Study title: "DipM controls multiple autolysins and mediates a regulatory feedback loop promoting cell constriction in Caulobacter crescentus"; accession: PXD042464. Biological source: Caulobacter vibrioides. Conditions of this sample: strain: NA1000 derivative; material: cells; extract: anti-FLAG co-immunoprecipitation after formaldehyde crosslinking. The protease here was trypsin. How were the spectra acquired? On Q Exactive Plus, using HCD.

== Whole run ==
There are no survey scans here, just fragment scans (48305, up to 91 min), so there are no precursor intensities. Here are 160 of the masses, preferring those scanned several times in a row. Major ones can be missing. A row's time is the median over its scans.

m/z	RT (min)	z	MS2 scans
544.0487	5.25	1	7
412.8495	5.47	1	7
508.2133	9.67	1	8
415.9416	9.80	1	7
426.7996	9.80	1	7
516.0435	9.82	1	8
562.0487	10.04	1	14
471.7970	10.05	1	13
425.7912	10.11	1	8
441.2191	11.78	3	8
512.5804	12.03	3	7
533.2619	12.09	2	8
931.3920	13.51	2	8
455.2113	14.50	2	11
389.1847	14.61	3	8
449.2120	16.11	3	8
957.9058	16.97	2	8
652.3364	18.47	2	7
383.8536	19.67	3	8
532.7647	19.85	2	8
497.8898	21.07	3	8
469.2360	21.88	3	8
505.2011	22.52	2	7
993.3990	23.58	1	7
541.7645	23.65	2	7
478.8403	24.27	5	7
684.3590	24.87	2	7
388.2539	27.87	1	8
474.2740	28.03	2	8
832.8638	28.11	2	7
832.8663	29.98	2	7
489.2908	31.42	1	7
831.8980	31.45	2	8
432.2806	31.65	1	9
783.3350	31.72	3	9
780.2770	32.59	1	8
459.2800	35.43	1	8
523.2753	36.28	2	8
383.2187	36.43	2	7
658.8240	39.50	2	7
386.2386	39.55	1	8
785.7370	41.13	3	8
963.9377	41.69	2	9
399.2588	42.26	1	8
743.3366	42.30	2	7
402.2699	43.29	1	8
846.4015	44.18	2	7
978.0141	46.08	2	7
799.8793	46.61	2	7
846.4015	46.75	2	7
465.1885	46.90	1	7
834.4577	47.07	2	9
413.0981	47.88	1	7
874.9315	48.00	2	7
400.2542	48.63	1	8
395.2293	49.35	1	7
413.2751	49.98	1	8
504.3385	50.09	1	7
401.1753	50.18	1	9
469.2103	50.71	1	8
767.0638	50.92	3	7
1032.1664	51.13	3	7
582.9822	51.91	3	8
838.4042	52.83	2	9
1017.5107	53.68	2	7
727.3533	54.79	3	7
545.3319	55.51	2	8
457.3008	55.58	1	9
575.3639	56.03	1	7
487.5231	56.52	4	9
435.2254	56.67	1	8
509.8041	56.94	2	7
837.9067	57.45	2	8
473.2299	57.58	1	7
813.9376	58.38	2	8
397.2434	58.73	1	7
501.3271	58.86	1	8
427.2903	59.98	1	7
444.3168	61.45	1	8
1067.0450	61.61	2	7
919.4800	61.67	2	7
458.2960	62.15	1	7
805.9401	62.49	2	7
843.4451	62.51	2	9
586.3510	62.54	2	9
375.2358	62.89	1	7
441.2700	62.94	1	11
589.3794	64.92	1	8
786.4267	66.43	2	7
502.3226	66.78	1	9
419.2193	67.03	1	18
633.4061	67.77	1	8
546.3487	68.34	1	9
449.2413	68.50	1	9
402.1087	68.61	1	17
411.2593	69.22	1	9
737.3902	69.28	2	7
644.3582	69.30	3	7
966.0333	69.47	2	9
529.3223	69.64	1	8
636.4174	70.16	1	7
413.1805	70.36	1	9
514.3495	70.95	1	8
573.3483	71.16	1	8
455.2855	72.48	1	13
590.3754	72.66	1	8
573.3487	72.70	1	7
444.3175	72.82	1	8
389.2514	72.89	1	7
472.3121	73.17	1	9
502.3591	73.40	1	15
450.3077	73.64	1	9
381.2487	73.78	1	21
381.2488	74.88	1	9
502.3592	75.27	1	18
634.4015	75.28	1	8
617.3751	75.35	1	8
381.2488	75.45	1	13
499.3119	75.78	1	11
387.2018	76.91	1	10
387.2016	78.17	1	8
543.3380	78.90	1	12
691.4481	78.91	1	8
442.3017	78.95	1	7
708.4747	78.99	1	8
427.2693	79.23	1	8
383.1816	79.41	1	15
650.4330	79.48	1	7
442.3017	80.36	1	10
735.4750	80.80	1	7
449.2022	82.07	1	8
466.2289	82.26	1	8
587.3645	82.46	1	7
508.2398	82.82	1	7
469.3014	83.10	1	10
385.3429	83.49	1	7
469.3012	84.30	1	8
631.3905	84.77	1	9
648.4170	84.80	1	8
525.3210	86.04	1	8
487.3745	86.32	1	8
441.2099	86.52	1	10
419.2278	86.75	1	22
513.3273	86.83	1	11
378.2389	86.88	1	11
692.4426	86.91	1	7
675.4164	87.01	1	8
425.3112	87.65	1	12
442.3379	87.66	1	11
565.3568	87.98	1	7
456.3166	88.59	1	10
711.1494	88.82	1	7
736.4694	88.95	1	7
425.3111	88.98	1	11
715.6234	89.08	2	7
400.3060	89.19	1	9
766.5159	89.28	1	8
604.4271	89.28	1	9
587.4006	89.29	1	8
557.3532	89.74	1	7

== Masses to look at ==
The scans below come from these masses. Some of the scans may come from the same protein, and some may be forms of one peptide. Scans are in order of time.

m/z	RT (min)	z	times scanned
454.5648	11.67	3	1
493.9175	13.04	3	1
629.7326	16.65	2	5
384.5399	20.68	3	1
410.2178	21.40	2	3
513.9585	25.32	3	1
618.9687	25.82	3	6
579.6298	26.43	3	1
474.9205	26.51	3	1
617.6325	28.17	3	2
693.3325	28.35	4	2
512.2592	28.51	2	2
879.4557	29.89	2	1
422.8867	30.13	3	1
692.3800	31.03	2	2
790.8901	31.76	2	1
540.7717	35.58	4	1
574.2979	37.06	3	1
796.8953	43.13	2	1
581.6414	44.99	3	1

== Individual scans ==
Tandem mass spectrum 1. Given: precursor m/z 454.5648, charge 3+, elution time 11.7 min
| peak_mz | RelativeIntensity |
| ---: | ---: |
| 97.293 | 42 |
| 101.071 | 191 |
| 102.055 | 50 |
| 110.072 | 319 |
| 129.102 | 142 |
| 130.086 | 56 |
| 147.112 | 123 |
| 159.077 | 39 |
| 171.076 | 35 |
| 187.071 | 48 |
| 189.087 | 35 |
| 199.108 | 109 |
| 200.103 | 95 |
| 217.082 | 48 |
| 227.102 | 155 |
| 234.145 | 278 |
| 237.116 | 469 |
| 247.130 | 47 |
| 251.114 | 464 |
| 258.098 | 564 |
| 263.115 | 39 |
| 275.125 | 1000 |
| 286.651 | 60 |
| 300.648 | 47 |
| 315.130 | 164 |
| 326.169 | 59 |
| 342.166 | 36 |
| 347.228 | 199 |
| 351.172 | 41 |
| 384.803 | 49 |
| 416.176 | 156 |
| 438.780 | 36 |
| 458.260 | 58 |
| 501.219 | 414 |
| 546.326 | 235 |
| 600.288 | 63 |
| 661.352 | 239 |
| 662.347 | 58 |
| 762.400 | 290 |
Leading candidate: HHPEVTDAQISK (confidence 99%)
Protein: Conserved hypothetical cytosolic protein (CCNA_03401, A0A0H3CET9)
Peak identities: 101.071 immonium Q; 102.055 immonium E; 110.072 immonium H; 129.102 y1-H2O; 130.086 y1-NH3; 147.112 y1; 159.077 internal-DA-CO; 187.071 internal-DA; 189.087 internal-TD-CO; 199.108 internal-PE-CO; 200.103 internal-AQ; 217.082 internal-TD; 227.102 internal-PE; 234.145 y2; 247.130 a2; 251.114 b4^2+; 275.125 b2; 300.648 b5^2+; 315.130 internal-DAQ; 326.169 internal-PEV; 342.166 b6-H2O^2+; 347.228 y3; 351.172 b6^2+; 416.176 internal-TDAQ; 458.260 y4-NH3; 501.219 b4; 546.326 y5; 600.288 b5; 661.352 y6; 762.400 y7

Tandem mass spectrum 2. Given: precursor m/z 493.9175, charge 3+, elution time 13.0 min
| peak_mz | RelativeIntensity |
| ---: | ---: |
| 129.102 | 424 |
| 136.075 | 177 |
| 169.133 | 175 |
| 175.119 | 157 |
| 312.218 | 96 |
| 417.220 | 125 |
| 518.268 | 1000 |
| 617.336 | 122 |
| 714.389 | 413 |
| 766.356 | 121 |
Leading candidate: KIYC[Carbamidomethyl]NSPVTQNR (confidence 90%)
Protein: Glycosyltransferase (CCNA_01066, A0A0H3C6E6)
Peak identities: 136.075 immonium Y; 175.119 y1; 417.220 y3; 518.268 y4; 617.336 y5; 714.389 y6; 766.356 b6

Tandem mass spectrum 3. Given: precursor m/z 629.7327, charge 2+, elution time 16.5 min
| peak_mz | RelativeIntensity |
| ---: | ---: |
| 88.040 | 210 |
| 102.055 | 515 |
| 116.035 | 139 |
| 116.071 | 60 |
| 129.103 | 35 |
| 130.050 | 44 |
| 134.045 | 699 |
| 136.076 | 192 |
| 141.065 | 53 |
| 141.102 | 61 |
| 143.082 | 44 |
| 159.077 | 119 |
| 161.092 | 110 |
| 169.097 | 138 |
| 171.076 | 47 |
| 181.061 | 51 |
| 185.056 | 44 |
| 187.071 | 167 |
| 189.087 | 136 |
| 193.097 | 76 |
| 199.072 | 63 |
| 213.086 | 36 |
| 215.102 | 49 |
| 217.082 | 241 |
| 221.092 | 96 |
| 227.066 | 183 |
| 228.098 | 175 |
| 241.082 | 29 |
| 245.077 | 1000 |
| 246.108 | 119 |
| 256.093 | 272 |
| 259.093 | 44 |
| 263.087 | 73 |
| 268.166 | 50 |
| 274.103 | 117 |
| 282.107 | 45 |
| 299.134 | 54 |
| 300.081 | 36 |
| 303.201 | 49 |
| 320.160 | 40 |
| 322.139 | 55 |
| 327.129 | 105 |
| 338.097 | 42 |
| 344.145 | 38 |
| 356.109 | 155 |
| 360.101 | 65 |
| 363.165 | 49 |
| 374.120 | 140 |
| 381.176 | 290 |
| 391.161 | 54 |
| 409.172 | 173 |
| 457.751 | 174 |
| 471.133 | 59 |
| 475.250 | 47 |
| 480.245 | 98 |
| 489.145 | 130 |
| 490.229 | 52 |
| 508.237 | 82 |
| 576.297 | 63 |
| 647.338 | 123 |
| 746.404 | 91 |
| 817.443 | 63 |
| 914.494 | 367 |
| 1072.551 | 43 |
Leading candidate: STGYVDEEDED (confidence 99%)
Protein: Conserved hypothetical cytosolic protein (CCNA_03401, A0A0H3CET9)
Peak identities: 88.040 immonium D; 102.055 immonium E; 116.035 y1-H2O; 134.045 y1; 136.076 immonium Y; 161.092 a2; 171.076 b2-H2O; 189.087 b2; 228.098 b3-H2O; 245.077 y2-H2O; 246.108 b3; 263.087 y2; 320.160 internal-GYV; 322.139 internal-TGY; 344.145 internal-VDE; 356.109 internal-DEE-H2O; 360.101 y3-H2O; 374.120 internal-DEE; 381.176 a4; 391.161 b4-H2O; 409.172 b4; 480.245 a5; 489.145 y4-H2O; 490.229 b5-H2O; 508.237 b5

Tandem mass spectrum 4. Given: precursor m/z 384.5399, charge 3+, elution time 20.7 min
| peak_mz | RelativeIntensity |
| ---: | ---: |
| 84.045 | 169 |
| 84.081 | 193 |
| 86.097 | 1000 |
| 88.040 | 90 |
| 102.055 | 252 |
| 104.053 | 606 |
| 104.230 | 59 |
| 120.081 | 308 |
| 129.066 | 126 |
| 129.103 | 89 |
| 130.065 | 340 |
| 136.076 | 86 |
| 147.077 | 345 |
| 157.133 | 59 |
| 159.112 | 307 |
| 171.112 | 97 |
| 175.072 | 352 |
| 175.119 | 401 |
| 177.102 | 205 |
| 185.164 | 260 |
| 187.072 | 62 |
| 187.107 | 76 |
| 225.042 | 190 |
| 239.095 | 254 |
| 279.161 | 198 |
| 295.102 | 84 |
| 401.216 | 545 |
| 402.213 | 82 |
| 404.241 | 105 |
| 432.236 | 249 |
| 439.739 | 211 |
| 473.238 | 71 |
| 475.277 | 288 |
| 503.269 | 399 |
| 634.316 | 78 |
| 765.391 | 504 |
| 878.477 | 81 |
Leading candidate: SSVIGEEFRK (confidence 90%)
Protein: D-xylonate dehydratase (xylD, Q9A9Z2)
Peak identities: 84.045 immonium E-H2O; 84.081 immonium K-NH3; 86.097 immonium L/I; 102.055 immonium E; 120.081 immonium F; 129.103 y1-H2O; 147.077 a2; 175.072 b2; 439.739 y7^2+; 765.391 y6; 878.477 y7
Further peaks fit a co-eluting peptide: RGFAAMDPER [z=3] - 175.119 y1; 401.216 y3; 432.236 b4; 503.269 b5; 634.316 b6

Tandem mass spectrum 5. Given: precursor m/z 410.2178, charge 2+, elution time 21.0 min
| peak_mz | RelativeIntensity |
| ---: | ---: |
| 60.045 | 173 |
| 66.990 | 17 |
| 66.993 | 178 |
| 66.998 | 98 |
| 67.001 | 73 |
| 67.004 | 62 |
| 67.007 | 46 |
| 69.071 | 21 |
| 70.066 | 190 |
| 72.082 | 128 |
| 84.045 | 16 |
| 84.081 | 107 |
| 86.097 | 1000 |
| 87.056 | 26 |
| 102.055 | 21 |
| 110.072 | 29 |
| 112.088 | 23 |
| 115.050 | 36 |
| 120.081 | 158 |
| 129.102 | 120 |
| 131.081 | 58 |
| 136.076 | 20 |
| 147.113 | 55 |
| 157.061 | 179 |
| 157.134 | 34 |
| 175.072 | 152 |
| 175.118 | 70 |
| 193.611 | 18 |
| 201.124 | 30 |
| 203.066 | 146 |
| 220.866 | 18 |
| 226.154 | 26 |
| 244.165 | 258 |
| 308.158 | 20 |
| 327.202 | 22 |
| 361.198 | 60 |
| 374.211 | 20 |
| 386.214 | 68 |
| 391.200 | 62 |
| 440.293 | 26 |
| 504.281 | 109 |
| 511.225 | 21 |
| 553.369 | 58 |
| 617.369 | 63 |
Leading candidate: SDILM[Oxidation]PK (confidence 99%)
Protein: Conserved hypothetical cytosolic protein (CCNA_03401, A0A0H3CET9)
Peak identities: 60.045 a1; 70.066 immonium P; 84.081 immonium K-NH3; 86.097 immonium L/I; 129.102 y1-H2O; 147.113 y1; 175.072 a2; 203.066 b2; 226.154 y2-H2O; 244.165 y2; 327.202 y3-CH4SO; 374.211 internal-ILM[Oxidation]; 391.200 y3; 504.281 y4; 553.369 y5-CH4SO; 617.369 y5

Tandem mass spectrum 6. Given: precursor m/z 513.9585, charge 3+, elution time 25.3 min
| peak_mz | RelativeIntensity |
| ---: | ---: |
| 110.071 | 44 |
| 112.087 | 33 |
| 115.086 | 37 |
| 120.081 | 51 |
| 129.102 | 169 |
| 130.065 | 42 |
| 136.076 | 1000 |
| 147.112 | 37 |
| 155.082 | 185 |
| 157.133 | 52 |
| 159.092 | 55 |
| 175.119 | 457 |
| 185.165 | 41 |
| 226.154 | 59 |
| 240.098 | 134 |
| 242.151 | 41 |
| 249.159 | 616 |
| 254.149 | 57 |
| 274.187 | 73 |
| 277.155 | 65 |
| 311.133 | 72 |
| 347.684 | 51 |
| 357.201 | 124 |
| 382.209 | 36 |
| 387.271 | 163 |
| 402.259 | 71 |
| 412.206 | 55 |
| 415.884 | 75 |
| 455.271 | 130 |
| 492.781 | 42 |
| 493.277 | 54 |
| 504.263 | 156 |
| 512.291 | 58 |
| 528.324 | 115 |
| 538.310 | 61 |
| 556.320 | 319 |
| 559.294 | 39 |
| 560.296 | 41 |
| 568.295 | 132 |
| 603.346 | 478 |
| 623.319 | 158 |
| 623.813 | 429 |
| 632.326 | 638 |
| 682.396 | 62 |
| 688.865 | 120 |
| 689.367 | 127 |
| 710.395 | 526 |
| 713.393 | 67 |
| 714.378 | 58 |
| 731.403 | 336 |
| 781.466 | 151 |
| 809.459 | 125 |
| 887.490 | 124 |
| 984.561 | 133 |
Leading candidate: RLNATPGVQSELVR (confidence 99%)
Protein: Glycosyltransferase (CCNA_01066, A0A0H3C6E6)
Peak identities: 112.087 immonium R-NH3; 155.082 internal-PG; 175.119 y1; 254.149 internal-PGV; 274.187 y2; 357.201 y6-H2O^2+; 382.209 internal-PGVQ; 387.271 y3; 455.271 b4; 492.781 y9^2+; 504.263 b10-NH3^2+; 528.324 a5; 538.310 b5-H2O; 556.320 b5; 568.295 b11-H2O^2+; 603.346 y5; 682.396 a7; 710.395 b7; 713.393 y6-H2O; 714.378 y6-NH3; 731.403 y6; 781.466 a8; 809.459 b8; 887.490 y8

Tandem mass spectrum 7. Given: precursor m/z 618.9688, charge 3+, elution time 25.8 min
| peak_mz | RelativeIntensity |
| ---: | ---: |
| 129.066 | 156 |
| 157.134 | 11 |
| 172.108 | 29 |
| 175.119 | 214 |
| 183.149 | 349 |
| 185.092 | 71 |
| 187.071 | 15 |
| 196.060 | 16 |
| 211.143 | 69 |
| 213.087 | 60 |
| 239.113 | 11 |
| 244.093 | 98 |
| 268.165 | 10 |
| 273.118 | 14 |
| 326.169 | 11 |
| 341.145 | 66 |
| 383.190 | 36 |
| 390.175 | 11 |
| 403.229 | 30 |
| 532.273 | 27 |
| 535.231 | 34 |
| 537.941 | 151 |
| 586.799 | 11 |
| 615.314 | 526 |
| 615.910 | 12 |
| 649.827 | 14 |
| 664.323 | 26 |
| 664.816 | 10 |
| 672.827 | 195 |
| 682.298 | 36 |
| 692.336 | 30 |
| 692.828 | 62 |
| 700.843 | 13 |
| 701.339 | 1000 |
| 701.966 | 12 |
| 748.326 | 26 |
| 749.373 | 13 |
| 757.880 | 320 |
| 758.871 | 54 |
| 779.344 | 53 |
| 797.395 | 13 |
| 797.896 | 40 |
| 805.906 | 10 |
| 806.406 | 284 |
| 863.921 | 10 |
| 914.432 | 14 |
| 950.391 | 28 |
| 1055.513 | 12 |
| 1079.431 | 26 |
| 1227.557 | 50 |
Leading candidate: GADPIGN[Deamidated]GQLNREELDR (confidence 99%)
Protein: Conserved hypothetical cytosolic protein (CCNA_03401, A0A0H3CET9)
Peak identities: 129.066 b2; 175.119 y1; 183.149 internal-PI-CO; 185.092 internal-DP-CO; 187.071 internal-AD; 211.143 internal-PI; 213.087 internal-DP; 244.093 b3; 268.165 internal-PIG; 273.118 y2-NH3; 326.169 internal-DPI; 341.145 b4; 383.190 internal-DPIG; 403.229 y3; 532.273 y4; 537.941 y14^3+; 586.799 y9^2+; 615.314 y10^2+; 672.827 y11^2+; 692.336 y12-H2O^2+; 692.828 y12-NH3^2+; 701.339 y12^2+; 749.373 y13-NH3^2+; 757.880 y13^2+; 797.395 y14-H2O^2+; 797.896 y14-NH3^2+; 806.406 y14^2+; 863.921 y15^2+; 914.432 y7-NH3

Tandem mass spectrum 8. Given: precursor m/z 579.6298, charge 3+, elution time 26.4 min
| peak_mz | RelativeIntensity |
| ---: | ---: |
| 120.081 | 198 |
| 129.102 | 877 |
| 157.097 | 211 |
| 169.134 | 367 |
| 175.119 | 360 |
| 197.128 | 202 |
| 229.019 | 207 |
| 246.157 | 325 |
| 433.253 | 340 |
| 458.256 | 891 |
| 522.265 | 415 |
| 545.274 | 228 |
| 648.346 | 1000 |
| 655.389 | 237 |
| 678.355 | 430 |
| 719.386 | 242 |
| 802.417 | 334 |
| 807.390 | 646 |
Leading candidate: RYLSQPGQEGVFEAR (confidence 99%)
Protein: D-xylonate dehydratase (xylD, Q9A9Z2)
Peak identities: 120.081 immonium F; 129.102 internal-GV-CO; 157.097 internal-GV; 175.119 y1; 246.157 y2; 433.253 b3; 522.265 y4; 545.274 y10^2+; 648.346 b5; 678.355 y6; 802.417 b7; 807.390 y7

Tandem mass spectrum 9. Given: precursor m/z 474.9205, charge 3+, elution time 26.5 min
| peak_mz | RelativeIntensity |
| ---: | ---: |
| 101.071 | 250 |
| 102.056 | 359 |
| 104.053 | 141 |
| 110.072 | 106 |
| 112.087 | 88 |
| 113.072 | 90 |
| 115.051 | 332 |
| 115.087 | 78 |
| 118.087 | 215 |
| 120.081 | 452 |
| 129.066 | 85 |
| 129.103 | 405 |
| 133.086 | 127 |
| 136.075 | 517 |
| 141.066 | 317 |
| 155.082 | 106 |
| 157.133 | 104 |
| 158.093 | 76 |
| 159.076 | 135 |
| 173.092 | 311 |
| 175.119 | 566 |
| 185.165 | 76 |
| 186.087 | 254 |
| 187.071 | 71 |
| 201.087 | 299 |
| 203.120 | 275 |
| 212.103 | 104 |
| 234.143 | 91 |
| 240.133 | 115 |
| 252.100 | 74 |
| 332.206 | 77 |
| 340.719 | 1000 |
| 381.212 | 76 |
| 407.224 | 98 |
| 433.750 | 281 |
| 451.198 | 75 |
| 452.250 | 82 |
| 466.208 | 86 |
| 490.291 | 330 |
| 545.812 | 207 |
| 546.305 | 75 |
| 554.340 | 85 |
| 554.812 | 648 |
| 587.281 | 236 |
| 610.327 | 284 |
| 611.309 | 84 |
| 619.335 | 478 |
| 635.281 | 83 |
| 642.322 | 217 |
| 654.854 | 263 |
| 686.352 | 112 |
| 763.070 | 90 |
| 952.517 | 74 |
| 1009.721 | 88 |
Leading candidate: GGAEELADHLVRR (confidence 99%)
Protein: Glycosyltransferase (CCNA_01066, A0A0H3C6E6)
Peak identities: 101.071 internal-GA-CO; 102.056 immonium E; 110.072 immonium H; 112.087 immonium R-NH3; 115.051 b2; 129.066 internal-GA; 158.093 a3; 159.076 internal-AD-CO; 173.092 internal-AE-CO; 175.119 y1; 186.087 b3; 187.071 internal-AD; 201.087 internal-AE; 332.206 y5-NH3^2+; 340.719 y5^2+; 433.750 y7^2+; 490.291 y8^2+; 545.812 y9-H2O^2+; 546.305 y9-NH3^2+; 554.812 y9^2+; 610.327 y10-H2O^2+; 619.335 y10^2+; 654.854 y11^2+

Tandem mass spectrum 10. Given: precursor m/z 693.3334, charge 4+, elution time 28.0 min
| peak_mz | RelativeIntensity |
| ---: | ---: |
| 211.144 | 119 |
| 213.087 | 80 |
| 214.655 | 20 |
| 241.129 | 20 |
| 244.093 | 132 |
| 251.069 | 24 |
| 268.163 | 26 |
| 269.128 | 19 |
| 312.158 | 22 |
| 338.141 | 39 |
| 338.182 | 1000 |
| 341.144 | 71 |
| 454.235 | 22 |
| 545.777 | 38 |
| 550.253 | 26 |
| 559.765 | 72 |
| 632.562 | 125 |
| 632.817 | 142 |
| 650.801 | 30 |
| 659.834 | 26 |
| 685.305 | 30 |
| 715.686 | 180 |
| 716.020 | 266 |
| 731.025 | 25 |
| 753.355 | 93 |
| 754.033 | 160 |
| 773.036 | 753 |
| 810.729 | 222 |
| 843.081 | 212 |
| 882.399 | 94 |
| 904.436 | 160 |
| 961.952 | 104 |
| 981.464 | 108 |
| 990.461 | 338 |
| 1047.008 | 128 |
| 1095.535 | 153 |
Compared with scan 7, this peptide measures about 915.42 Da heavier. The peaks in common include that scan's b3 and b4. Shifted by that mass, divided by the ion's charge: that scan's y14^3+ to 843.081 (y22^3+ here).
Leading candidate: GADPIGN[Deamidated]GQLNREELDRAQANPDYR (confidence 65%); GADPIGNGQLN[Deamidated]REELDRAQANPDYR (confidence 10%); another sequence or form (confidence 25%)
These differ only in where the modification sits.
Protein: Conserved hypothetical cytosolic protein (CCNA_03401, A0A0H3CET9), if the peptide is right
Peak identities, taking the likeliest candidate: 211.144 internal-PI; 213.087 internal-DP; 244.093 b3; 268.163 internal-PIG; 338.182 y2; 341.144 b4; 454.235 b5; 545.777 y9^2+; 550.253 y4; 632.562 y22^4+; 632.817 y22^4+ isotope; 659.834 y11^2+; 715.686 y18^3+; 716.020 y18^3+ isotope; 754.033 y19^3+; 773.036 y20^3+; 810.729 y21^3+; 843.081 y22^3+

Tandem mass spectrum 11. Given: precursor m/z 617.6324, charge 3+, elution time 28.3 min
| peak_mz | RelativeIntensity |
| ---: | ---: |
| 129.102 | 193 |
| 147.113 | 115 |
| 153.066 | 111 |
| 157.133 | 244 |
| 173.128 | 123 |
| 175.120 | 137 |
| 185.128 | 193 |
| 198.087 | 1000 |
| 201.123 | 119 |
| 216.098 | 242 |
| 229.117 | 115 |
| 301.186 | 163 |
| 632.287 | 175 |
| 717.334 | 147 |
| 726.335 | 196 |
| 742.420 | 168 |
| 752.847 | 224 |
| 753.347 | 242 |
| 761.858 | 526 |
Leading candidate: no confident match

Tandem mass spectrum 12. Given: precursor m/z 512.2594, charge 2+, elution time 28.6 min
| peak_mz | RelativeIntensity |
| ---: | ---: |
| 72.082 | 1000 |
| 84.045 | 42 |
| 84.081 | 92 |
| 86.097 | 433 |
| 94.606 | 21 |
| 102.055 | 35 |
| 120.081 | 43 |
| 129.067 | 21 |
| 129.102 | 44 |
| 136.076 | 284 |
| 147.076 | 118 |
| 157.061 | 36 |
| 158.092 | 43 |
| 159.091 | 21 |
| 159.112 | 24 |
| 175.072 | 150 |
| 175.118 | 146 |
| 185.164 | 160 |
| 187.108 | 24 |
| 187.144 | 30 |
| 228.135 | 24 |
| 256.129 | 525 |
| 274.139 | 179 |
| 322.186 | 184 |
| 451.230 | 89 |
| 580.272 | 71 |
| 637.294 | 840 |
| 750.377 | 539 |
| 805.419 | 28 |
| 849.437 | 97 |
Relative to scan 4, this peptide measures about 128.09 Da lighter. Shared peaks include that scan's b2. Moved by the same mass: scan 4's y6 to 637.294 (y5 here), y7 to 750.377 (y6 here).
Leading candidate: SSVIGEEFR (confidence 99%)
Protein: D-xylonate dehydratase (xylD, Q9A9Z2)
Peak identities: 72.082 immonium V; 84.045 immonium E-H2O; 86.097 immonium L/I; 102.055 immonium E; 120.081 immonium F; 147.076 a2; 157.061 b2-H2O; 158.092 y1-NH3; 159.112 internal-SV-CO; 175.072 b2; 175.118 y1; 187.108 internal-SV; 256.129 b3-H2O; 274.139 b3; 322.186 y2; 451.230 y3; 580.272 y4; 637.294 y5; 750.377 y6; 849.437 y7

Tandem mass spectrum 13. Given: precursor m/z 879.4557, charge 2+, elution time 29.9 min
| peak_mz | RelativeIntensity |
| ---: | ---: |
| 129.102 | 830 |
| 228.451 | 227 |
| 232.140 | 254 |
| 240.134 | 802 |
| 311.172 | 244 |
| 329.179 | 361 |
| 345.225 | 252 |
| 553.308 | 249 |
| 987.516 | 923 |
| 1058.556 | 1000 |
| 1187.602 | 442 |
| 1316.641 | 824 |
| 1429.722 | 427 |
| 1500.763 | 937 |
Leading candidate: EKALEEAGEQASVALGR (confidence 99%)
Protein: Uncharacterized protein (CCNA_03357, A0A0H3CD23)
Peak identities: 232.140 y2; 240.134 b2-H2O; 311.172 b3-H2O; 329.179 b3; 345.225 y3; 987.516 y10; 1058.556 y11; 1187.602 y12; 1316.641 y13; 1429.722 y14; 1500.763 y15

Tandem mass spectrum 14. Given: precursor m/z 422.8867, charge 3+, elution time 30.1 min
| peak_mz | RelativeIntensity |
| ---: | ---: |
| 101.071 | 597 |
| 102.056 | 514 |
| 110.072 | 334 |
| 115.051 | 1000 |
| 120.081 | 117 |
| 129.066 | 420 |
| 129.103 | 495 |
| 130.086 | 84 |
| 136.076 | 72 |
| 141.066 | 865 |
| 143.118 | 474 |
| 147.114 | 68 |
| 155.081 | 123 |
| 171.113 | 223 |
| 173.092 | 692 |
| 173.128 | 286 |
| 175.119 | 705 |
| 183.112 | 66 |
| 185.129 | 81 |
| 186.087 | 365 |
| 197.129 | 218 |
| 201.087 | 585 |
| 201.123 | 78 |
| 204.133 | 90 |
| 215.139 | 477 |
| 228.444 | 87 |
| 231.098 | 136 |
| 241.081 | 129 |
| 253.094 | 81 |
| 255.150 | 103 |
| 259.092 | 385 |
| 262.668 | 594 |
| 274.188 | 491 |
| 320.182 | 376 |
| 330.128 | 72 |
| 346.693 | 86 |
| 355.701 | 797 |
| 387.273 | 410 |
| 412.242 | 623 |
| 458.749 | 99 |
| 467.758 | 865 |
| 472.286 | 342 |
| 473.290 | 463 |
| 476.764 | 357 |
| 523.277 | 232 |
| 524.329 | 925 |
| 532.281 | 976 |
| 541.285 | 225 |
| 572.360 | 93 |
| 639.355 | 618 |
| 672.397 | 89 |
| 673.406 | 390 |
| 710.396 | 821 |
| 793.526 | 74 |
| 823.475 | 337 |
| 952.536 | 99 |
Against scan 9, this peptide measures about 156.10 Da lighter. Shared peaks include that scan's b2, b3 and y1. Shifted by that mass, divided by the ion's charge: that scan's y5^2+ to 262.668 (y4^2+ here), y7^2+ to 355.701 (y6^2+ here), y8^2+ to 412.242 (y7^2+ here), y9^2+ to 476.764 (y8^2+ here), y10^2+ to 541.285 (y9^2+ here).
Leading candidate: GGAEELADHLVR (confidence 99%)
Protein: Glycosyltransferase (CCNA_01066, A0A0H3C6E6)
Peak identities: 101.071 internal-GA-CO; 102.056 immonium E; 110.072 immonium H; 115.051 b2; 129.066 internal-GA; 173.092 internal-AE-CO; 175.119 y1; 185.129 internal-LA; 186.087 b3; 201.087 internal-AE; 231.098 internal-EE-CO; 241.081 internal-EE-H2O; 253.094 internal-DH; 259.092 internal-EE; 262.668 y4^2+; 274.188 y2; 320.182 y5^2+; 330.128 internal-AEE; 346.693 y6-H2O^2+; 355.701 y6^2+; 387.273 y3; 412.242 y7^2+; 467.758 y8-H2O^2+; 476.764 y8^2+; 524.329 y4; 532.281 y9-H2O^2+; 541.285 y9^2+; 639.355 y5; 710.396 y6; 823.475 y7

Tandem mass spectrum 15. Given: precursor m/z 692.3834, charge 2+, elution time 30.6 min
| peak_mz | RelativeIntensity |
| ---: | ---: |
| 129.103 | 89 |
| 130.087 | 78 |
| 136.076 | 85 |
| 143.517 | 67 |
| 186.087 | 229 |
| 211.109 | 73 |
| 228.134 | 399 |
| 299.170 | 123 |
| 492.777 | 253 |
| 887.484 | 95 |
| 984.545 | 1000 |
Relative to scan 6, the neutral mass is about 156.10 Da lighter. Shared peaks include scan 6's y8 and y9^2+. Moved by the same mass: scan 6's b4 to 299.170 (b3 here).
Leading candidate: LNATPGVQSELVR (confidence 90%)
Protein: Glycosyltransferase (CCNA_01066, A0A0H3C6E6)
Peak identities: 186.087 internal-NA; 211.109 b2-NH3; 228.134 b2; 299.170 b3; 492.777 y9^2+; 887.484 y8; 984.545 y9

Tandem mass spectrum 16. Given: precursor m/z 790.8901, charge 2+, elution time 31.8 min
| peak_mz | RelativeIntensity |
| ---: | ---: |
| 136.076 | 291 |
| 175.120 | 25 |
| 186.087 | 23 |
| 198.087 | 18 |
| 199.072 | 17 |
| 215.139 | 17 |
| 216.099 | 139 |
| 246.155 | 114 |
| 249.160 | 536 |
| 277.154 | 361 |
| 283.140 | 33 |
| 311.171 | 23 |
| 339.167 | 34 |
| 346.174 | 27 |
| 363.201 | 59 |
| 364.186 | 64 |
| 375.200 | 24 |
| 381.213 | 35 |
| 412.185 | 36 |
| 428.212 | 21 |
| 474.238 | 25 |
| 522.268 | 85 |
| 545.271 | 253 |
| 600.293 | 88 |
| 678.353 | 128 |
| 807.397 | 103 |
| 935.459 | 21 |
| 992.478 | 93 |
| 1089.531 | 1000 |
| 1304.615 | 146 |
Compared with scan 8, the neutral mass is about 156.10 Da lighter. Shared peaks include scan 8's y1, y2, y4, y6, y7 and y10^2+. Shifted by that mass: scan 8's b3 to 277.154 (b2 here).
Leading candidate: YLSQPGQEGVFEAR (confidence 99%)
Protein: D-xylonate dehydratase (xylD, Q9A9Z2)
Peak identities: 136.076 immonium Y; 175.120 y1; 186.087 internal-GQ; 198.087 internal-SQ-H2O; 216.099 internal-SQ; 246.155 y2; 249.160 a2; 277.154 b2; 283.140 internal-QPG; 346.174 b3-H2O; 364.186 b3; 375.200 y3; 412.185 internal-PGQE; 474.238 b4-H2O; 522.268 y4; 545.271 y10^2+; 600.293 y11-H2O^2+; 678.353 y6; 807.397 y7; 935.459 y8; 992.478 y9; 1089.531 y10; 1304.615 y12

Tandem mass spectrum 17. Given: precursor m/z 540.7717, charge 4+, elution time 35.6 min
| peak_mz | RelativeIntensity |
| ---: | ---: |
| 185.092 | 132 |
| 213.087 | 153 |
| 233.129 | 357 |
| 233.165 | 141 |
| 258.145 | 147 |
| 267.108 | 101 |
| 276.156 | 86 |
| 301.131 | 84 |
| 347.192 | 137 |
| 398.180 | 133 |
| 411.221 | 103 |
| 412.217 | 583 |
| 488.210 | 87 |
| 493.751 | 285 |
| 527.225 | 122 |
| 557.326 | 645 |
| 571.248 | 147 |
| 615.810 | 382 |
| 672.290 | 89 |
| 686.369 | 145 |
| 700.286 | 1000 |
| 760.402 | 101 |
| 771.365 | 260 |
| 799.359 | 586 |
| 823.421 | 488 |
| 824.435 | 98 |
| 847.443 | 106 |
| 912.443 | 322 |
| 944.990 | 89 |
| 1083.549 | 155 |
Leading candidate: ETSDREVIFPYHEPLAEK (confidence 90%)
Protein: D-xylonate dehydratase (xylD, Q9A9Z2)
Peak identities: 213.087 b2-H2O; 258.145 y2-H2O; 267.108 internal-HE; 276.156 y2; 301.131 internal-YH; 347.192 y3; 398.180 internal-PYH; 411.221 internal-EPLA; 412.217 y7^2+; 488.210 internal-SDRE; 493.751 y8^2+; 527.225 internal-PYHE; 557.326 y5; 571.248 b5-H2O; 615.810 y10^2+; 686.369 y6; 700.286 b6-H2O; 799.359 b7-H2O; 823.421 y7; 912.443 b8-H2O; 1083.549 y9

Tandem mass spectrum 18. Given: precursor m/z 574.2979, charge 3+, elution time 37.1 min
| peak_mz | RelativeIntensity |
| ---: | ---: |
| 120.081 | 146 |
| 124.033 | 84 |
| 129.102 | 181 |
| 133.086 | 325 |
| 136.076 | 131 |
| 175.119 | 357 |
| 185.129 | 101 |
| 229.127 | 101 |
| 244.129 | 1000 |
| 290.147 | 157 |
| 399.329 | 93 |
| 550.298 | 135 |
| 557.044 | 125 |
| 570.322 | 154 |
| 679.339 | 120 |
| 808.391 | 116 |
Leading candidate: KLAAGEITEEEFIDR (confidence 90%)
Protein: D-xylonate dehydratase (xylD, Q9A9Z2)
Peak identities: 120.081 immonium F; 175.119 y1; 290.147 y2; 550.298 y4; 570.322 b6; 679.339 y5; 808.391 y6

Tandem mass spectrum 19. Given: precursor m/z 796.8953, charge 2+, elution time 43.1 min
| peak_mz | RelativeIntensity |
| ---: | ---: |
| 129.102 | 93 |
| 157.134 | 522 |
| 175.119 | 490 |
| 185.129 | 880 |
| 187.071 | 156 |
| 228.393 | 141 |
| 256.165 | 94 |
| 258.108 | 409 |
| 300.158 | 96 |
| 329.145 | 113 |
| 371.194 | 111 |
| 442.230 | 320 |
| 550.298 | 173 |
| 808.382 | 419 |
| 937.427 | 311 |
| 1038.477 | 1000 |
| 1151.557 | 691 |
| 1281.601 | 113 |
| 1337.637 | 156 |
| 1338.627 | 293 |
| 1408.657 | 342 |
Compared with scan 18, this peptide measures about 128.10 Da lighter. Shared peaks include that scan's y1, y4 and y6. Shifted by that mass: scan 18's b6 to 442.230 (b5 here).
Leading candidate: LAAGEITEEEFIDR (confidence 99%)
Protein: D-xylonate dehydratase (xylD, Q9A9Z2)
Peak identities: 157.134 a2; 175.119 y1; 185.129 b2; 187.071 internal-GE; 256.165 b3; 258.108 internal-AGE; 300.158 internal-GEI; 329.145 internal-AAGE; 371.194 internal-AGEI; 442.230 b5; 550.298 y4; 808.382 y6; 937.427 y7; 1038.477 y8; 1151.557 y9; 1408.657 y12

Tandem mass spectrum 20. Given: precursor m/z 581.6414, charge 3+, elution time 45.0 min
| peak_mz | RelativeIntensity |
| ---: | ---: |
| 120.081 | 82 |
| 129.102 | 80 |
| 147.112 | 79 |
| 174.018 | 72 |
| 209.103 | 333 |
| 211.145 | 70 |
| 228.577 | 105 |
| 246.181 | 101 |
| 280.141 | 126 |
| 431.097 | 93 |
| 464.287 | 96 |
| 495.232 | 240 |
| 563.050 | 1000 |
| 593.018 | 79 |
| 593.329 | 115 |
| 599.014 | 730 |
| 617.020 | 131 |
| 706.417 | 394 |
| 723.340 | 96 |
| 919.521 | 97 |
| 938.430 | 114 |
Leading candidate: AHASQLDTGGVLEFAVK (confidence 99%)
Protein: D-xylonate dehydratase (xylD, Q9A9Z2)
Peak identities: 120.081 immonium F; 129.102 y1-H2O; 147.112 y1; 209.103 b2; 246.181 y2; 280.141 b3; 464.287 y4; 495.232 b5; 593.329 y5; 706.417 y6; 723.340 b7; 919.521 y9; 938.430 b10

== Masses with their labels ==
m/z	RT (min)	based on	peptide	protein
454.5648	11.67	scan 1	HHPEVTDAQISK	Conserved hypothetical cytosolic protein (A0A0H3CET9)
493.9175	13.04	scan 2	KIYC[Carbamidomethyl]NSPVTQNR	Glycosyltransferase (A0A0H3C6E6)
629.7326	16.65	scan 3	STGYVDEEDED	Conserved hypothetical cytosolic protein (A0A0H3CET9)
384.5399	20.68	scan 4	SSVIGEEFRK	xylD
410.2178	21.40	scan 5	SDILM[Oxidation]PK	Conserved hypothetical cytosolic protein (A0A0H3CET9)
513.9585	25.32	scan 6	RLNATPGVQSELVR	Glycosyltransferase (A0A0H3C6E6)
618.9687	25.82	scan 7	GADPIGN[Deamidated]GQLNREELDR	Conserved hypothetical cytosolic protein (A0A0H3CET9)
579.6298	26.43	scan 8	RYLSQPGQEGVFEAR	xylD
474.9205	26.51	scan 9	GGAEELADHLVRR	Glycosyltransferase (A0A0H3C6E6)
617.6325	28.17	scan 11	no label	-
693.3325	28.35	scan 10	GADPIGN[Deamidated]GQLNREELDRAQANPDYR (uncertain)	Conserved hypothetical cytosolic protein (A0A0H3CET9), if the peptide is right
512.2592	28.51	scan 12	SSVIGEEFR	xylD
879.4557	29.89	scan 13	EKALEEAGEQASVALGR	Uncharacterized protein (A0A0H3CD23)
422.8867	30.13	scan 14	GGAEELADHLVR	Glycosyltransferase (A0A0H3C6E6)
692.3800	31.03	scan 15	LNATPGVQSELVR	Glycosyltransferase (A0A0H3C6E6)
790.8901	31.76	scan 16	YLSQPGQEGVFEAR	xylD
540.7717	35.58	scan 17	ETSDREVIFPYHEPLAEK	xylD
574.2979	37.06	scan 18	KLAAGEITEEEFIDR	xylD
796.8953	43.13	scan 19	LAAGEITEEEFIDR	xylD
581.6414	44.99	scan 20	AHASQLDTGGVLEFAVK	xylD

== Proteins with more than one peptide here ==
- Scans 1, 3, 5 and 7: 4 peptides of Conserved hypothetical cytosolic protein (CCNA_03401, A0A0H3CET9). These scans cover residues 2-8, 50-66, 114-125 and 227-237 of its 237 residues. Scan 10 may belong here too.
- Scans 2, 6, 9, 14 and 15: 5 peptides of Glycosyltransferase (CCNA_01066, A0A0H3C6E6). These scans cover residues 15-40 and 132-143 of its 345 residues.
- Scans 4, 8, 12, 16, 17, 18, 19 and 20: 8 peptides of D-xylonate dehydratase (xylD, Q9A9Z2). These scans cover residues 180-194, 366-383, 401-425 and 566-582 of its 595 residues.